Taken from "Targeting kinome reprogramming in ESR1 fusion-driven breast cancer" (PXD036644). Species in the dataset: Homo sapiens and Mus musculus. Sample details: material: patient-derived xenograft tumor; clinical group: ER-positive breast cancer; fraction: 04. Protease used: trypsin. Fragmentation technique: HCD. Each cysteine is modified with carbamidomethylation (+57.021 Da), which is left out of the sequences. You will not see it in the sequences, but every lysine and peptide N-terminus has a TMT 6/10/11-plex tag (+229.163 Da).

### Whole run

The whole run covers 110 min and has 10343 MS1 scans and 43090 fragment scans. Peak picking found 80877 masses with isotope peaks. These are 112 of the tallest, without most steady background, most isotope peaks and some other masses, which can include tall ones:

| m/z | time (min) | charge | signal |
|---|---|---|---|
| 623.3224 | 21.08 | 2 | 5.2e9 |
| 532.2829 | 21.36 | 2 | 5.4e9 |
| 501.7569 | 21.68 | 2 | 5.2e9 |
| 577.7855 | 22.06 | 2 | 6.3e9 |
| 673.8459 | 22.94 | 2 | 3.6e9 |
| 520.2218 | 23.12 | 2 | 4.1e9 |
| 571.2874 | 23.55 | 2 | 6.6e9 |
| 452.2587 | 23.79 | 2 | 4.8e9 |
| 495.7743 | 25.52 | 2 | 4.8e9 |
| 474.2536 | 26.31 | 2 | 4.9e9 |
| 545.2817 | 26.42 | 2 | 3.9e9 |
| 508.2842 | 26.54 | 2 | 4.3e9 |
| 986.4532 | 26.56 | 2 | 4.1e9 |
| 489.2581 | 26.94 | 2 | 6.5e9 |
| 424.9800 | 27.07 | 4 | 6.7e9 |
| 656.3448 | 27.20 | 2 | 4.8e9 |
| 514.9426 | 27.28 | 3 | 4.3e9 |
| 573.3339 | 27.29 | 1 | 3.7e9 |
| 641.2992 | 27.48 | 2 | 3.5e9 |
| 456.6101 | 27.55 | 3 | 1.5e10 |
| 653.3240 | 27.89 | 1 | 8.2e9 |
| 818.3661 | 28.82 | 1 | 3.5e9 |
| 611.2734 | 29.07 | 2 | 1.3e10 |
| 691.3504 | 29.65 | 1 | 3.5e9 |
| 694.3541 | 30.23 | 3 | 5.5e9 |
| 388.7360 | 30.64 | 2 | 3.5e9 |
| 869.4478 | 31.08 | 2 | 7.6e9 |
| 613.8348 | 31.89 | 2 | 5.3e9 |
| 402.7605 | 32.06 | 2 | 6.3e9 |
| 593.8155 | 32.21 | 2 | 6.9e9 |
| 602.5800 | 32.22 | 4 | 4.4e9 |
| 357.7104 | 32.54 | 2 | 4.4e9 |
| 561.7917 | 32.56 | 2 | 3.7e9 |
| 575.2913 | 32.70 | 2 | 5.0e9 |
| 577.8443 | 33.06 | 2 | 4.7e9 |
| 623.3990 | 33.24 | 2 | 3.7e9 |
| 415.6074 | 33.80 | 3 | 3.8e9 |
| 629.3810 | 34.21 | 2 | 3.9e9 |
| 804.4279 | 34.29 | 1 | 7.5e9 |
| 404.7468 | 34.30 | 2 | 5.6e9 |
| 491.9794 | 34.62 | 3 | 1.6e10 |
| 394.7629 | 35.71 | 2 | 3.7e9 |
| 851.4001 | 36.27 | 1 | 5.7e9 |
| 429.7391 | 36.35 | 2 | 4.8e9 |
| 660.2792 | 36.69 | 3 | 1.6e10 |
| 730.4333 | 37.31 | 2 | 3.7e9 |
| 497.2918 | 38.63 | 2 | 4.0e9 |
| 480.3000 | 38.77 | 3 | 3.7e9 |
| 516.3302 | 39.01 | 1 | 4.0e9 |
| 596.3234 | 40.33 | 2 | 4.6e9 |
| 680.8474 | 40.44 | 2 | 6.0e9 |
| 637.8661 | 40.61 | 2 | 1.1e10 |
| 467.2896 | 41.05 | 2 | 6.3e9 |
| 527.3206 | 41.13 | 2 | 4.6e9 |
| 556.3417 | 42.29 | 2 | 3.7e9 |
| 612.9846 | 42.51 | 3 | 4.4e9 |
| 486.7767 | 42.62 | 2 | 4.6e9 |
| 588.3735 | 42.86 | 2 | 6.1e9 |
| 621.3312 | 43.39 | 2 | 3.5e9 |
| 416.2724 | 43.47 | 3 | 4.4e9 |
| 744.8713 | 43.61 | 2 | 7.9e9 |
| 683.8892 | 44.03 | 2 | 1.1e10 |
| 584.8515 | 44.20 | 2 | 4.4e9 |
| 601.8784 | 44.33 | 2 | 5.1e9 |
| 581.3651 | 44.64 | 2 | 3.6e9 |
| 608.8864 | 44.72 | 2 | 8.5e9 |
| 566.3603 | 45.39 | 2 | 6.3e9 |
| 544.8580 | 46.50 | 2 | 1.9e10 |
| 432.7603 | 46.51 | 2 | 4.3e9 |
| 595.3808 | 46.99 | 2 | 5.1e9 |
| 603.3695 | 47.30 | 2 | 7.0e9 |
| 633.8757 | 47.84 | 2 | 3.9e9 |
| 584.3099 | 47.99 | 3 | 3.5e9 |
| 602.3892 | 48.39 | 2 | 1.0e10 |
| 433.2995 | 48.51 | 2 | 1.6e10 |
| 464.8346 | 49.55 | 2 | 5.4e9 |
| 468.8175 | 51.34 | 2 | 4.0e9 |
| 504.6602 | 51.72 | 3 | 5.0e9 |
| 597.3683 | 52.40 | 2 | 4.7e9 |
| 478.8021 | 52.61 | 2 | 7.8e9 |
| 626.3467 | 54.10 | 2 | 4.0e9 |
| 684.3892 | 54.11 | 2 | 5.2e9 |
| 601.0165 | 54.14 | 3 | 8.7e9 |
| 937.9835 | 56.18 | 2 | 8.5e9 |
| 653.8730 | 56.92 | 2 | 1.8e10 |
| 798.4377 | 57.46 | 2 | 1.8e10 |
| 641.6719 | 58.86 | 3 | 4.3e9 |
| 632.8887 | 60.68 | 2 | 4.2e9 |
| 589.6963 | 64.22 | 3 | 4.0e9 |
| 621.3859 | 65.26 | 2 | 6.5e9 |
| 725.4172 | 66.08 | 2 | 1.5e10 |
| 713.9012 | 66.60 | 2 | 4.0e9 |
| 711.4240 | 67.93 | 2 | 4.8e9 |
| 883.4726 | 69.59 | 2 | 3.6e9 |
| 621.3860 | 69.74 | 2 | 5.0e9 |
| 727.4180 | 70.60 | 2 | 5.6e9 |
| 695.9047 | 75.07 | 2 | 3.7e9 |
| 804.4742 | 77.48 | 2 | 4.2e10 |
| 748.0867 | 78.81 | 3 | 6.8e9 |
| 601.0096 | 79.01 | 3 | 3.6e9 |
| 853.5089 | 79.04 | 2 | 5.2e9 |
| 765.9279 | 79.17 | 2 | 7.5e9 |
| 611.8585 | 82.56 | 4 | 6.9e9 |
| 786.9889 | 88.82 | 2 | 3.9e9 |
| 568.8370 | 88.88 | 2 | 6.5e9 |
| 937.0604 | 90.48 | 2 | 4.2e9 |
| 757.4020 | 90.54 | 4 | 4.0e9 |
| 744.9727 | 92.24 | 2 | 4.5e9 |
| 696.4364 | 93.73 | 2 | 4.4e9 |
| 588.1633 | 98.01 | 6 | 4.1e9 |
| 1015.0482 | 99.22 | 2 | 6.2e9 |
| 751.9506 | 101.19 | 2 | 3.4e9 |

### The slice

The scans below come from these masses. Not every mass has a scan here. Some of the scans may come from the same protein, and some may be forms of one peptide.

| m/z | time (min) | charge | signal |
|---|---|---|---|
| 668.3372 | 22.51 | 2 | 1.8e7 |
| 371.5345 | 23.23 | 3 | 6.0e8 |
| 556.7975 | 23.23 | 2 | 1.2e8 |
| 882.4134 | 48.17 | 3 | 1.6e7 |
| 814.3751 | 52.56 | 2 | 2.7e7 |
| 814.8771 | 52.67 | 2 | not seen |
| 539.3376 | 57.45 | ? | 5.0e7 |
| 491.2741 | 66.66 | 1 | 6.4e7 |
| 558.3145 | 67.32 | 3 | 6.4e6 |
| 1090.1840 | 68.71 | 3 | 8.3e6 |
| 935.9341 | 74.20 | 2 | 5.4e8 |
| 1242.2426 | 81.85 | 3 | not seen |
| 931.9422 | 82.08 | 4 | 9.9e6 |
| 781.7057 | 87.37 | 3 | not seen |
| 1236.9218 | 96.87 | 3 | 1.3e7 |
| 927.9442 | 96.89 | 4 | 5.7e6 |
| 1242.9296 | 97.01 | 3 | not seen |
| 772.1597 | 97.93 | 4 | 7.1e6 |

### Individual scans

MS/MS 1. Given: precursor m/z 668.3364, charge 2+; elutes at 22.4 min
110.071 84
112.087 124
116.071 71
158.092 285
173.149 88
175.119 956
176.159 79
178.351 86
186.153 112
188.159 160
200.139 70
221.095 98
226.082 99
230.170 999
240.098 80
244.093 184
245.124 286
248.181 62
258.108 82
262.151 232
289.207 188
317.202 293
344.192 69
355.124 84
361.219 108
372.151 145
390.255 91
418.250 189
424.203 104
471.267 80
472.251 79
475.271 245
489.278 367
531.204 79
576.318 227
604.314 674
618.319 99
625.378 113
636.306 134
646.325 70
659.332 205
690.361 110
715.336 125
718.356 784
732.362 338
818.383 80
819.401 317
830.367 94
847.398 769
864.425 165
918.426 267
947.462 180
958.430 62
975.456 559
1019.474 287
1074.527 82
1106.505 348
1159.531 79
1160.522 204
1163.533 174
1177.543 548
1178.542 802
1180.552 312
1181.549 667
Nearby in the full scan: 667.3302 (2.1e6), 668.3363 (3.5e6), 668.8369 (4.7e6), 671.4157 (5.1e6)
Best candidate: STGENEQVSR, probability 0.99
Protein: Transcription factor IIIB 50 kDa subunit (BRF2, Q9HAW0, Homo sapiens)
Peak identities: 112.087 [immonium R-17], 158.092 [y1-17], 175.119 [y1], 226.082 [int. EN-18], 230.170 [tag ion], 240.098 [int. EQ-18], 244.093 [int. EN], 245.124 [y2-17], 258.108 [int. EQ], 262.151 [y2], 289.207 [a1], 317.202 [b1], 344.192 [y3-17], 361.219 [y3], 372.151 [int. NEQ], 390.255 [a2], 418.250 [b2], 471.267 [y4-18], 472.251 [y4-17], 475.271 [b3], 489.278 [y4], 576.318 [a4], 604.314 [b4], 618.319 [y5], 659.332 [p-18^2], 690.361 [a5], 715.336 [y6-17], 718.356 [b5], 732.362 [y6], 819.401 [a6], 830.367 [b6-17], 847.398 [b6], 918.426 [y8], 947.462 [a7], 958.430 [b7-17], 975.456 [b7], 1019.474 [y9], 1074.527 [b8]

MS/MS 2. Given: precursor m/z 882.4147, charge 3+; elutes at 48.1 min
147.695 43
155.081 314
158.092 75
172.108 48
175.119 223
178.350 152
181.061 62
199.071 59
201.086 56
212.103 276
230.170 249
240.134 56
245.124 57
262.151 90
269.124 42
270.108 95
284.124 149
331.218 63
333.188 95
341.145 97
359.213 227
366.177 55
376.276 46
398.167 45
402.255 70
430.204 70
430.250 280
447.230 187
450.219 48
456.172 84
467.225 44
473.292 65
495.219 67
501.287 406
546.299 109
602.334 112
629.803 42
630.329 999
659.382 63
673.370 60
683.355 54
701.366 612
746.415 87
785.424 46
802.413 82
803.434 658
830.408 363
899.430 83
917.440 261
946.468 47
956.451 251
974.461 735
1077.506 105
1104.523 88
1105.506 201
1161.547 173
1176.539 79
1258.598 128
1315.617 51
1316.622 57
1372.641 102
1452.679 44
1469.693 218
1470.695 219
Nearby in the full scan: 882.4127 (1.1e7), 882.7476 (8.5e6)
Best candidate: EAAEAESGMAPGGPGEGDGSLVNASR, probability 0.99
Protein: Isoform 2 of ATP-dependent RNA helicase DHX30 (DHX30, Q7L2E3-2, Homo sapiens)
Peak identities: 155.081 [int. PG], 158.092 [y1-17], 175.119 [y1], 201.086 [int. AE], 212.103 [int. PGG], 230.170 [tag ion], 245.124 [y2-17], 262.151 [y2], 269.124 [int. GGPG], 284.124 [int. PGE], 331.218 [a1], 333.188 [y3], 341.145 [int. GPGE], 359.213 [b1], 366.177 [int. PGGPG], 402.255 [a2], 430.204 [y4-17], 430.250 [b2], 447.230 [y4], 456.172 [int. PGEGD], 473.292 [a3], 495.219 [int. PGGPGE], 501.287 [b3], 546.299 [y5], 602.334 [a4], 629.803 [y13^2], 630.329 [b4], 659.382 [y6], 673.370 [a5], 683.355 [b5-18], 701.366 [b5], 746.415 [y7], 785.424 [y8-18], 802.413 [a6], 803.434 [y8], 830.408 [b6], 899.430 [b7-18], 917.440 [b7], 946.468 [a8], 956.451 [b8-18], 974.461 [b8], 1077.506 [a9], 1104.523 [y11], 1105.506 [b9], 1161.547 [y12], 1176.539 [b10], 1258.598 [y13], 1315.617 [y14], 1316.622 [y14 isotope], 1372.641 [y15], 1452.679 [y16-17], 1469.693 [y16], 1470.695 [y16 isotope]

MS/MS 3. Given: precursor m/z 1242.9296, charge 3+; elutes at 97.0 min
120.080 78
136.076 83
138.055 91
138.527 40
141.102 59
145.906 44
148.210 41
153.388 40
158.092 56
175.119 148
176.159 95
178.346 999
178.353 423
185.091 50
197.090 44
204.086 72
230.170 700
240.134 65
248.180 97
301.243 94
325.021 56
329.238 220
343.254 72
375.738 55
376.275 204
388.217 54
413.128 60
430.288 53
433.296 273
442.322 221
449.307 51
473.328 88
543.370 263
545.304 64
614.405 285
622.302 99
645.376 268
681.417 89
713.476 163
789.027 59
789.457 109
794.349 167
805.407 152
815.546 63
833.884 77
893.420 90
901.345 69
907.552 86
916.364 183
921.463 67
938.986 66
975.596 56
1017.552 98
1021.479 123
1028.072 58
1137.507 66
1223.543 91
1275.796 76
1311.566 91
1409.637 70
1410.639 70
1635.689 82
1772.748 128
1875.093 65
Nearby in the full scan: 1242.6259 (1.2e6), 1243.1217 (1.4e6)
Best candidate: NYDGDVQSDSVAQGYGSLGMM[+15.9949]TSVLVCPDGK as its M+2 isotope, probability 0.70 or NYDGDVQSDSVAQGYGSLGM[+15.9949]MTSVLVCPDGK as its M+2 isotope, probability 0.20
Localization is not certain.
Protein: Isocitrate dehydrogenase [NADP] cytoplasmic (IDH1, O75874, Homo sapiens)
Peak identities, taking the likeliest candidate: 136.076 [immonium Y], 230.170 [tag ion], 376.275 [y1], 433.296 [y2], 622.302 [b3], 645.376 [y4], 794.349 [b5], 805.407 [y5], 893.420 [b6], 1017.552 [y7], 1021.479 [b7], 1223.543 [b9], 1409.637 [b11], 1410.639 [b11 isotope]

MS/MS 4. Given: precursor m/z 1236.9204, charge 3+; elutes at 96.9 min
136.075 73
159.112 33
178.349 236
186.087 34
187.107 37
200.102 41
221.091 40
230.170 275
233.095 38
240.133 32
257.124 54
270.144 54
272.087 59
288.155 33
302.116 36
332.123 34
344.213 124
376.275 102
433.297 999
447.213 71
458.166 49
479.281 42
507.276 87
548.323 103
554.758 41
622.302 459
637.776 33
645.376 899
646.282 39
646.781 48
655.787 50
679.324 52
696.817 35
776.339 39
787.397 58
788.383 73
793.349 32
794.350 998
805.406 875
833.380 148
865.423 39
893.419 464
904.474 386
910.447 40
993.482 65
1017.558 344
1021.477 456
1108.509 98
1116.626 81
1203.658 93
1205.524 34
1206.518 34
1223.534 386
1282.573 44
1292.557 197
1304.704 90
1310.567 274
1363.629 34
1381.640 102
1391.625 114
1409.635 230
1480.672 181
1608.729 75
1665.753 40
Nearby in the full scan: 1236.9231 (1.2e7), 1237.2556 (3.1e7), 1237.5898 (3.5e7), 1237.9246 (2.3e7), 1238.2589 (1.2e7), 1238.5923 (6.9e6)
Best candidate: NYDGDVQSDSVAQGYGSLGMMTSVLVCPDGK, probability 0.99
Protein: Isocitrate dehydrogenase [NADP] cytoplasmic (IDH1, O75874, Homo sapiens)
Peak identities: 136.075 [immonium Y], 159.112 [int. SV-28], 186.087 [int. QG], 187.107 [int. SV], 200.102 [int. AQ], 221.091 [int. GY], 230.170 [tag ion], 233.095 [int. MT], 257.124 [int. AQG], 270.144 [int. TSV-18], 288.155 [int. TSV], 344.213 [b1], 376.275 [y1], 433.297 [y2], 479.281 [a2], 507.276 [b2], 548.323 [y3], 622.302 [b3], 645.376 [y4], 679.324 [b4], 776.339 [b5-18], 787.397 [y5-18], 788.383 [y5-17], 794.350 [b5], 805.406 [y5], 865.423 [a6], 893.419 [b6], 904.474 [y6], 993.482 [a7], 1017.558 [y7], 1021.477 [b7], 1108.509 [b8], 1116.626 [y8], 1203.658 [y9], 1205.524 [b9-18], 1206.518 [b9-17], 1223.534 [b9], 1282.573 [a10], 1292.557 [b10-18], 1304.704 [y10], 1310.567 [b10], 1381.640 [a11], 1391.625 [b11-18], 1409.635 [b11], 1480.672 [b12], 1608.729 [b13], 1665.753 [b14]

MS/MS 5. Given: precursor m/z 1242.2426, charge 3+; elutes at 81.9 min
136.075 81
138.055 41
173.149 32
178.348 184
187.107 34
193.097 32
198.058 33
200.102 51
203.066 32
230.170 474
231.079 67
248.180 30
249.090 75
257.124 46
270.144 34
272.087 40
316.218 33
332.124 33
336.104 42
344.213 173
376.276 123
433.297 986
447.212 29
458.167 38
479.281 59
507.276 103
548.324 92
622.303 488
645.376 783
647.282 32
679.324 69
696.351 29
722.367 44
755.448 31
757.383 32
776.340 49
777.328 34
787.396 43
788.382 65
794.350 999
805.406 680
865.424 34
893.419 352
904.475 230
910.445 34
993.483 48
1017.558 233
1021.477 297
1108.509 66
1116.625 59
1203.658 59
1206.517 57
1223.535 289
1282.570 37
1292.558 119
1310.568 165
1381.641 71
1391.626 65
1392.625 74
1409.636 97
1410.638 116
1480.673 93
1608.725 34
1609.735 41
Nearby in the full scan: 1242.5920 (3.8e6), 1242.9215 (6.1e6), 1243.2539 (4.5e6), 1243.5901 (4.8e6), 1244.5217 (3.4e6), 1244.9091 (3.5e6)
Best candidate: NYDGDVQSDSVAQGYGSLGM[+15.9949]MTSVLVCPDGK, probability 0.45 or NYDGDVQSDSVAQGYGSLGMM[+15.9949]TSVLVCPDGK, probability 0.45
Localization is not certain.
Protein: Isocitrate dehydrogenase [NADP] cytoplasmic (IDH1, O75874, Homo sapiens)
Peak identities, taking the likeliest candidate: 136.075 [immonium Y], 187.107 [int. SV], 200.102 [int. AQ], 203.066 [int. SD], 230.170 [tag ion], 257.124 [int. AQG], 316.218 [a1], 336.104 [int. GM[+15.9949]M], 344.213 [b1], 376.276 [y1], 433.297 [y2], 479.281 [a2], 507.276 [b2], 548.324 [y3], 622.303 [b3], 645.376 [y4], 679.324 [b4], 776.340 [b5-18], 777.328 [b5-17], 787.396 [y5-18], 788.382 [y5-17], 794.350 [b5], 805.406 [y5], 865.424 [a6], 893.419 [b6], 904.475 [y6], 993.483 [a7], 1017.558 [y7], 1021.477 [b7], 1108.509 [b8], 1116.625 [y8], 1203.658 [y9], 1206.517 [b9-17], 1223.535 [b9], 1282.570 [a10], 1292.558 [b10-18], 1310.568 [b10], 1381.641 [a11], 1391.626 [b11-18], 1392.625 [b11-18 isotope], 1409.636 [b11], 1410.638 [b11 isotope], 1480.673 [b12], 1608.725 [b13], 1609.735 [y29^2]

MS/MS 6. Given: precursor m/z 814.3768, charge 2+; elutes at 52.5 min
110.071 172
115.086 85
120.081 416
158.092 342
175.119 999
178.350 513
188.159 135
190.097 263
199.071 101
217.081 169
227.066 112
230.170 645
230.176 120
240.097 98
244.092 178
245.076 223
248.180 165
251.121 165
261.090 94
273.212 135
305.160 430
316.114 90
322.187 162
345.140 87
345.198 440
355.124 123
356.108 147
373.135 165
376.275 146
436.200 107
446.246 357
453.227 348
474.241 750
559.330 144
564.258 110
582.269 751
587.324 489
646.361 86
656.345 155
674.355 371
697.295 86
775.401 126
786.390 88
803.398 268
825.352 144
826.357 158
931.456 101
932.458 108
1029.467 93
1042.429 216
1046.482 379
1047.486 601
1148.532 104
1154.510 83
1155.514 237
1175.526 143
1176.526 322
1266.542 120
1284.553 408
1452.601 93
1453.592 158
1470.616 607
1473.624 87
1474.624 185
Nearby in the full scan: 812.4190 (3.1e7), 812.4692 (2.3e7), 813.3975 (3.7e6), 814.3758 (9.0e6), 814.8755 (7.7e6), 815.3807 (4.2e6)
Best candidate: DELSEQDEMFR, probability 0.99
Protein: V-set domain-containing T-cell activation inhibitor 1 (VTCN1, Q7Z7D3, Homo sapiens)
Peak identities: 120.081 [immonium F], 158.092 [y1-17], 175.119 [y1], 199.071 [int. SE-18], 217.081 [int. SE], 227.066 [int. DE-18], 230.170 [tag ion], 244.092 [int. QD], 245.076 [int. DE], 261.090 [int. EM], 305.160 [y2-17], 322.187 [y2], 345.140 [int. SEQ], 345.198 [b1], 355.124 [int. EQD-18], 373.135 [int. EQD], 436.200 [y3-17], 446.246 [a2], 453.227 [y3], 474.241 [b2], 559.330 [a3], 564.258 [y4-18], 582.269 [y4], 587.324 [b3], 646.361 [a4], 656.345 [b4-18], 674.355 [b4], 697.295 [y5], 775.401 [a5], 803.398 [b5], 825.352 [y6], 931.456 [b6], 932.458 [b6 isotope], 1046.482 [b7], 1154.510 [y9], 1175.526 [b8]

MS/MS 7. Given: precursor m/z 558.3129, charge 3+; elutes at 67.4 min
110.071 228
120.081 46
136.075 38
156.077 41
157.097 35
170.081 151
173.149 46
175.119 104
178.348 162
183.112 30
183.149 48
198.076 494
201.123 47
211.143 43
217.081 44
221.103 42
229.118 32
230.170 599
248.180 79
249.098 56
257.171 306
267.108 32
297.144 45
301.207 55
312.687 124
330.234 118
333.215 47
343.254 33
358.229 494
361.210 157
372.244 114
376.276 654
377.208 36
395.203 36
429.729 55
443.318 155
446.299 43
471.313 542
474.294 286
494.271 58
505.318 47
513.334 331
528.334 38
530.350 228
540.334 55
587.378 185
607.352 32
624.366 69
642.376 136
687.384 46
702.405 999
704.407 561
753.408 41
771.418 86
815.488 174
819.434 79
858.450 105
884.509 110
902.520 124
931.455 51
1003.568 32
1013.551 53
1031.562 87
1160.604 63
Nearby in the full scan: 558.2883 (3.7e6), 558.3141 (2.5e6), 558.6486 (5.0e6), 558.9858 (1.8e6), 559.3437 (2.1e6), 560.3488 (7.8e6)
Best candidate: MLLDLSEEHK, probability 0.99
Protein: COMM domain-containing protein 2 (Commd2, Q8BXC6, Mus musculus)
Peak identities: 110.071 [immonium H], 183.112 [int. LS-18], 201.123 [int. LS], 217.081 [int. SE], 229.118 [int. LD], 230.170 [tag ion], 249.098 [int. EH-18], 257.171 [y2^2], 267.108 [int. EH], 312.687 [y3-18^2], 333.215 [a1], 361.210 [b1], 376.276 [y1], 377.208 [y4-18^2], 429.729 [y5^2], 446.299 [a2], 474.294 [b2], 513.334 [y2], 587.378 [b3], 624.366 [y3-18], 642.376 [y3], 702.405 [b4], 753.408 [y4-18], 771.418 [y4], 815.488 [b5], 858.450 [y5], 884.509 [b6-18], 902.520 [b6], 1003.568 [a7], 1013.551 [b7-18], 1031.562 [b7], 1160.604 [b8]

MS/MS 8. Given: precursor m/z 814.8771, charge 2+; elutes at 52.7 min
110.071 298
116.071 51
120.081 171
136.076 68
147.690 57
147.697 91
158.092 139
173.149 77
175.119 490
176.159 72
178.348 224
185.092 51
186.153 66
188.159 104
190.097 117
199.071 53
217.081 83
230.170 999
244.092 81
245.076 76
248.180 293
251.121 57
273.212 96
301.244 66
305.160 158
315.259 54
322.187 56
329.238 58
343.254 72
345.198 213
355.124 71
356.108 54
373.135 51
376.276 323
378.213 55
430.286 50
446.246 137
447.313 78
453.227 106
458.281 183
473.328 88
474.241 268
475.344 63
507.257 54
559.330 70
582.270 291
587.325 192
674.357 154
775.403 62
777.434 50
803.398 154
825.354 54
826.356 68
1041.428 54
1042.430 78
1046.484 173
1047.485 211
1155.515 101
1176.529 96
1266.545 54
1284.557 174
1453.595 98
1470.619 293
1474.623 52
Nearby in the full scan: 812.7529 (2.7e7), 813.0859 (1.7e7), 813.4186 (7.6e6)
Best candidate: DELSEQDEMFR as its M+1 isotope, probability 0.99
Protein: V-set domain-containing T-cell activation inhibitor 1 (VTCN1, Q7Z7D3, Homo sapiens)
Peak identities: 120.081 [immonium F], 158.092 [y1-17], 175.119 [y1], 230.170 [tag ion], 305.160 [y2-17], 322.187 [y2], 345.198 [b1], 355.124 [int. EQD-18], 373.135 [int. EQD], 446.246 [a2], 453.227 [y3], 474.241 [b2], 559.330 [a3], 582.270 [y4], 587.325 [b3], 674.357 [b4], 775.403 [a5], 803.398 [b5], 825.354 [y6], 826.356 [y6 isotope], 1041.428 [y8], 1042.430 [y8 isotope], 1046.484 [b7], 1047.485 [b7 isotope]

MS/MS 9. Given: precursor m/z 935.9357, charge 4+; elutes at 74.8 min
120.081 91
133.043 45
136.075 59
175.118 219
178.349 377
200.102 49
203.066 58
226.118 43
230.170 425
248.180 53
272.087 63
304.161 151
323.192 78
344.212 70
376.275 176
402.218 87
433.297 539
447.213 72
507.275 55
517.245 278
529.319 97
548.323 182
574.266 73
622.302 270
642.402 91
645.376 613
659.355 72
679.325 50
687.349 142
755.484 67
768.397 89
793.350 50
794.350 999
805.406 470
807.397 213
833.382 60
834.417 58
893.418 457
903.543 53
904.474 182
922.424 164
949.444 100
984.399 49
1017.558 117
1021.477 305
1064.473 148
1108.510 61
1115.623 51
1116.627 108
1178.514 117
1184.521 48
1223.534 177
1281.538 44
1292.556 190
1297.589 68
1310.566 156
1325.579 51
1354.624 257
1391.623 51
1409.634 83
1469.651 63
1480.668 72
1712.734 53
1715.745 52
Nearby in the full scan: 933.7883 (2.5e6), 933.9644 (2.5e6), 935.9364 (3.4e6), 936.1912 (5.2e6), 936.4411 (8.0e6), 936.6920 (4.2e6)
Against scan 4, the neutral mass is about 31.97 Da heavier. Shared peaks include scan 4's y1, y2, y3, y4, y5, y6, y7 and y8.
Best candidate: NYDGDVQSDSVAQGYGSLGM[+15.9949]M[+15.9949]TSVLVCPDGK, probability 0.90
Protein: Isocitrate dehydrogenase [NADP] cytoplasmic (IDH1, O75874, Homo sapiens)
Peak identities: 133.043 [immonium C(cam)], 136.075 [immonium Y], 200.102 [int. AQ], 203.066 [int. SD], 230.170 [tag ion], 323.192 [y4^2], 344.212 [b1], 376.275 [y1], 433.297 [y2], 507.275 [b2], 548.323 [y3], 622.302 [b3], 645.376 [y4], 679.325 [b4], 794.350 [b5], 805.406 [y5], 893.418 [b6], 904.474 [y6], 1017.558 [y7], 1021.477 [b7], 1108.510 [b8], 1116.627 [y8], 1223.534 [b9], 1292.556 [b10-18], 1310.566 [b10], 1391.623 [b11-18], 1409.634 [b11], 1480.668 [b12]

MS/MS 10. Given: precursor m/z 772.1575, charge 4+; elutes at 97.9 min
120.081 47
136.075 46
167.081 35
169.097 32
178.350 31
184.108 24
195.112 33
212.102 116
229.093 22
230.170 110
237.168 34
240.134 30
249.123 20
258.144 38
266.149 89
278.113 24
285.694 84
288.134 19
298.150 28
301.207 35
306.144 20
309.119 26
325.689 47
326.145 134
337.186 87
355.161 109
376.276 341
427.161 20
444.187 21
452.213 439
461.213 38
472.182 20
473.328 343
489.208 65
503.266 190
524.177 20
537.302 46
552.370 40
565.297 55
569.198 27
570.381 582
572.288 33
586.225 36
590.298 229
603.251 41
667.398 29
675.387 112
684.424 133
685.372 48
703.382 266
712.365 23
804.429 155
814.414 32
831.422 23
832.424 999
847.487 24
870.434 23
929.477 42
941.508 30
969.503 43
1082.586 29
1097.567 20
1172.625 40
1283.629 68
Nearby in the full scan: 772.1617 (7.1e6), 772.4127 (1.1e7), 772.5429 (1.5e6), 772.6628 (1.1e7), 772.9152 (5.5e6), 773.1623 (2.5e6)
Best candidate: ASDSLEPPAADLFTGVLPNNYNPPK, probability 0.99
Protein: Lysosomal alpha-mannosidase (Man2b1, O09159, Mus musculus)
Peak identities: 120.081 [immonium F], 136.075 [immonium Y], 169.097 [int. PA], 184.108 [int. PN-28], 195.112 [int. PP], 212.102 [int. PN], 229.093 [int. NN], 230.170 [tag ion], 237.168 [y2^2], 240.134 [int. PAA], 249.123 [int. FT], 258.144 [int. TGV], 266.149 [int. PPA], 278.113 [int. NY], 285.694 [y3^2], 288.134 [int. FTG-18], 301.207 [b1], 306.144 [int. FTG], 326.145 [int. PNN], 337.186 [int. PPAA], 355.161 [int. PAAD], 376.276 [y1], 452.213 [int. PPAAD], 473.328 [y2], 489.208 [int. PNNY], 503.266 [b3], 552.370 [y3-18], 565.297 [int. PPAADL], 570.381 [y3], 572.288 [b4-18], 590.298 [b4], 603.251 [int. PNNYN], 667.398 [y4-17], 675.387 [a5], 684.424 [y4], 685.372 [b5-18], 703.382 [b5], 804.429 [a6], 814.414 [b6-18], 832.424 [b6], 847.487 [y5], 929.477 [b7], 1097.567 [b9], 1172.625 [y8], 1283.629 [b11]

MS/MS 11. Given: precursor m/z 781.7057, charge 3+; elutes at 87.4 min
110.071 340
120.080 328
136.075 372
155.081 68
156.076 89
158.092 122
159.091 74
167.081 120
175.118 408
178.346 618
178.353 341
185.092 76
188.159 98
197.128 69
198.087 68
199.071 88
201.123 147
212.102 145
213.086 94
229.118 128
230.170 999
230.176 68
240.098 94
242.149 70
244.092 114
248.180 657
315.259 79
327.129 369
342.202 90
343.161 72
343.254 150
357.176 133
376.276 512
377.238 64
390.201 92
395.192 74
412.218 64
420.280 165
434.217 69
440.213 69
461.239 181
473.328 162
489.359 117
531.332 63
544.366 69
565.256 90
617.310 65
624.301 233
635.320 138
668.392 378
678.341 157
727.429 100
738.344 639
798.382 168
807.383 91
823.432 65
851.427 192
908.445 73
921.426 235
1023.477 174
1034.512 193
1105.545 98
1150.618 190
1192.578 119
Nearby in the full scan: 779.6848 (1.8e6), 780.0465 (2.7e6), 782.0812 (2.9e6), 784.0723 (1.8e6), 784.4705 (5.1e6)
Best candidate: CAYNIGDQSAINELMQMR, probability 0.99
Protein: Signal recognition particle subunit SRP68 (SRP68, Q9UHB9, Homo sapiens)
Peak identities: 136.075 [immonium Y], 158.092 [y1-17], 175.118 [y1], 230.170 [tag ion], 357.176 [int. INE], 390.201 [b1], 395.192 [y6-18^2], 434.217 [y3], 461.239 [b2], 565.256 [y4], 624.301 [b3], 678.341 [y5], 738.344 [b4], 807.383 [y6], 823.432 [a5], 851.427 [b5], 908.445 [b6], 921.426 [y7], 1023.477 [b7], 1034.512 [y8], 1105.545 [y9], 1192.578 [y10]

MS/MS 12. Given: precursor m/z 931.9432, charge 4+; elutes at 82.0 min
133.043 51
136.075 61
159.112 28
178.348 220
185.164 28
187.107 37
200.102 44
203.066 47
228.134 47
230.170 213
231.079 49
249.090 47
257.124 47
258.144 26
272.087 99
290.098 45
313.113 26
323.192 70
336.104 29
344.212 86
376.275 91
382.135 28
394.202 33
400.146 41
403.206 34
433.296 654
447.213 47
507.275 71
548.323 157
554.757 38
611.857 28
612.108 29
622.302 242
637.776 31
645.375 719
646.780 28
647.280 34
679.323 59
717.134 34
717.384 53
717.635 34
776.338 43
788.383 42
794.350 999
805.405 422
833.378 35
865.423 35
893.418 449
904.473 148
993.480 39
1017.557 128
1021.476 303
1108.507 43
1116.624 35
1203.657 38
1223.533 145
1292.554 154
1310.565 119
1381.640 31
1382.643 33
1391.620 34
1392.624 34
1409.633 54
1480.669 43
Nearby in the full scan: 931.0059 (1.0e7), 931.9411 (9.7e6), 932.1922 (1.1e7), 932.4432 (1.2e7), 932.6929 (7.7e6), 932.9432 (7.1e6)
Against scan 9, this peptide measures about 15.97 Da lighter. The peaks in common include that scan's y2, y3, y4, y4^2, y5, y6, y7 and y8.
Best candidate: NYDGDVQSDSVAQGYGSLGM[+15.9949]MTSVLVCPDGK, probability 0.50 or NYDGDVQSDSVAQGYGSLGMM[+15.9949]TSVLVCPDGK, probability 0.50
Localization is not certain.
Protein: Isocitrate dehydrogenase [NADP] cytoplasmic (IDH1, O75874, Homo sapiens)
Peak identities, taking the likeliest candidate: 133.043 [immonium C(cam)], 136.075 [immonium Y], 159.112 [int. SV-28], 187.107 [int. SV], 200.102 [int. AQ], 203.066 [int. SD], 228.134 [int. VQ], 230.170 [tag ion], 257.124 [int. AQG], 258.144 [int. SVA], 272.087 [int. SDS-18], 290.098 [int. SDS], 323.192 [y4^2], 336.104 [int. GM[+15.9949]M], 344.212 [b1], 376.275 [y1], 394.202 [y5-18^2], 403.206 [y5^2], 433.296 [y2], 507.275 [b2], 548.323 [y3], 622.302 [b3], 645.375 [y4], 679.323 [b4], 776.338 [b5-18], 788.383 [y5-17], 794.350 [b5], 805.405 [y5], 865.423 [a6], 893.418 [b6], 904.473 [y6], 993.480 [a7], 1017.557 [y7], 1021.476 [b7], 1108.507 [b8], 1116.624 [y8], 1203.657 [y9], 1223.533 [b9], 1292.554 [b10-18], 1310.565 [b10], 1381.640 [a11], 1382.643 [a11 isotope], 1391.620 [b11-18], 1392.624 [b11-18 isotope], 1409.633 [b11], 1480.669 [b12]

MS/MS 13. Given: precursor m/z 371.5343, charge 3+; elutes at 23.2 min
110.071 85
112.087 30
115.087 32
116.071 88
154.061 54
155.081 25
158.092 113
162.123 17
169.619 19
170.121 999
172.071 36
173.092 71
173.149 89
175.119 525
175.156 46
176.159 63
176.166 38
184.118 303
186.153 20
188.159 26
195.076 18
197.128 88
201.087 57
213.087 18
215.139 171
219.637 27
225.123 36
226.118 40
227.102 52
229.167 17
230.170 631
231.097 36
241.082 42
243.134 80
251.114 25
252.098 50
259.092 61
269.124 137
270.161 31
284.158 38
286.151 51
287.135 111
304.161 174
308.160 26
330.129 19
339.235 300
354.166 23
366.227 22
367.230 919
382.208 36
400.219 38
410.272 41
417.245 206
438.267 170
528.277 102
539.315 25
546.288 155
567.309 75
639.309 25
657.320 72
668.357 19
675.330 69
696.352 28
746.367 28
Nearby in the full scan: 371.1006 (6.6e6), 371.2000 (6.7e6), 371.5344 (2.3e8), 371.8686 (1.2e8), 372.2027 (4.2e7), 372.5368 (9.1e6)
Best candidate: HAEELER, probability 0.99
Protein: Signal recognition particle subunit SRP68 (SRP68, Q9UHB9, Homo sapiens)
Peak identities: 110.071 [immonium H], 112.087 [immonium R-17], 158.092 [y1-17], 173.092 [int. AE-28], 175.119 [y1], 184.118 [b1^2], 201.087 [int. AE], 215.139 [int. EL-28], 219.637 [b2^2], 225.123 [int. EL-18], 230.170 [tag ion], 231.097 [int. EE-28], 241.082 [int. EE-18], 243.134 [int. EL], 259.092 [int. EE], 284.158 [b3^2], 286.151 [y2-18], 287.135 [y2-17], 304.161 [y2], 330.129 [int. AEE], 339.235 [a1], 367.230 [b1], 400.219 [y3-17], 410.272 [a2], 417.245 [y3], 438.267 [b2], 528.277 [y4-18], 539.315 [a3], 546.288 [y4], 567.309 [b3], 657.320 [y5-18], 668.357 [a4], 675.330 [y5], 696.352 [b4], 746.367 [y6]

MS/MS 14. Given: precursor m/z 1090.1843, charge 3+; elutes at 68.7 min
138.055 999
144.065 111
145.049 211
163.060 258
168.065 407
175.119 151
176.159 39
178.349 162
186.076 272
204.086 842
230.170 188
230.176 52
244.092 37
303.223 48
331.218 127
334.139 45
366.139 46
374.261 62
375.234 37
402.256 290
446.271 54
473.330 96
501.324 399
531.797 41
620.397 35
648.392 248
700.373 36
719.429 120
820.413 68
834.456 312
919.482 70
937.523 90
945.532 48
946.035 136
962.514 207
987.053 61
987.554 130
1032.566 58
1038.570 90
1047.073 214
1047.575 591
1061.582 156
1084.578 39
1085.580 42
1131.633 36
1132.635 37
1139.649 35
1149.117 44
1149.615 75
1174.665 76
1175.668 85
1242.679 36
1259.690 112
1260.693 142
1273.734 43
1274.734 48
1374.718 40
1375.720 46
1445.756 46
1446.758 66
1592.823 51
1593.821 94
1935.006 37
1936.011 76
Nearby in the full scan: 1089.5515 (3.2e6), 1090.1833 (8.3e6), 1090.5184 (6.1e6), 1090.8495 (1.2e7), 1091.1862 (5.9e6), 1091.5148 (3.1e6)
Best candidate: TAVFADQVIVGN[+1378.4757]ASLR, probability 0.90
Protein: V-set domain-containing T-cell activation inhibitor 1 (VTCN1, Q7Z7D3, Homo sapiens)
Peak identities: 138.055 [HexNAc fragment], 144.065 [HexNAc fragment], 168.065 [HexNAc-2H2O], 175.119 [y1], 186.076 [HexNAc-H2O], 204.086 [HexNAc], 230.170 [tag ion], 244.092 [int. DQ], 303.223 [a1], 331.218 [b1], 334.139 [int. FAD], 366.139 [HexHexNAc], 374.261 [a2], 375.234 [y3], 402.256 [b2], 446.271 [y4], 473.330 [a3], 501.324 [b3], 620.397 [a4], 648.392 [b4], 719.429 [b5], 834.456 [b6], 945.532 [Y0^2], 962.514 [b7], 1047.073 [Y1^2], 1061.582 [b8], 1174.665 [b9], 1175.668 [b9 isotope], 1242.679 [y12], 1273.734 [b10], 1274.734 [b10 isotope]

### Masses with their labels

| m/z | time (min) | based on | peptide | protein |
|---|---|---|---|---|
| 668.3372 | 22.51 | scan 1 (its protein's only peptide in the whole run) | STGENEQVSR | BRF2 (rests on one peptide) |
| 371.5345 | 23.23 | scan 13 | HAEELER | SRP68 |
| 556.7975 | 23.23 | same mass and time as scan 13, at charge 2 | HAEELER | SRP68 |
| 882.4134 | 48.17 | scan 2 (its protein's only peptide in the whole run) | EAAEAESGMAPGGPGEGDGSLVNASR | DHX30 (rests on one peptide) |
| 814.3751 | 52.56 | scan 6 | DELSEQDEMFR | VTCN1 |
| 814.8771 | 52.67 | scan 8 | DELSEQDEMFR as its M+1 isotope | VTCN1 |
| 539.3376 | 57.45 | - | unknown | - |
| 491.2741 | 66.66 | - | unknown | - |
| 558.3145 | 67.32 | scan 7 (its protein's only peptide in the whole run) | MLLDLSEEHK | Commd2 (rests on one peptide) |
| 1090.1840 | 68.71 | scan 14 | TAVFADQVIVGN[+1378.4757]ASLR | VTCN1 |
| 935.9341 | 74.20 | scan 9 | NYDGDVQSDSVAQGYGSLGM[+15.9949]M[+15.9949]TSVLVCPDGK | IDH1 |
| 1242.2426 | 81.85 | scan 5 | NYDGDVQSDSVAQGYGSLGM[+15.9949]MTSVLVCPDGK (site uncertain) | IDH1 |
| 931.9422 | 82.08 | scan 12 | NYDGDVQSDSVAQGYGSLGM[+15.9949]MTSVLVCPDGK (site uncertain) | IDH1 |
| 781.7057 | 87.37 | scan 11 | CAYNIGDQSAINELMQMR | SRP68 |
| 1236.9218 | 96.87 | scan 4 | NYDGDVQSDSVAQGYGSLGMMTSVLVCPDGK | IDH1 |
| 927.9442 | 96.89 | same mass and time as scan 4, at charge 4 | NYDGDVQSDSVAQGYGSLGMMTSVLVCPDGK | IDH1 |
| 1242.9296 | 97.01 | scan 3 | NYDGDVQSDSVAQGYGSLGMM[+15.9949]TSVLVCPDGK as its M+2 isotope (site uncertain) | IDH1 |
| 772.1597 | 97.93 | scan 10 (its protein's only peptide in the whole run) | ASDSLEPPAADLFTGVLPNNYNPPK | Man2b1 (rests on one peptide) |

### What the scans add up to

- Scans 6, 8 and 14: 2 peptides of V-set domain-containing T-cell activation inhibitor 1 (VTCN1, Q7Z7D3, Homo sapiens). These scans cover residues 88-98 and 101-116 of its 282 residues.
- Scans 11 and 13: 2 peptides of Signal recognition particle subunit SRP68 (SRP68, Q9UHB9, Homo sapiens). These scans cover residues 165-171 and 247-264 of its 627 residues.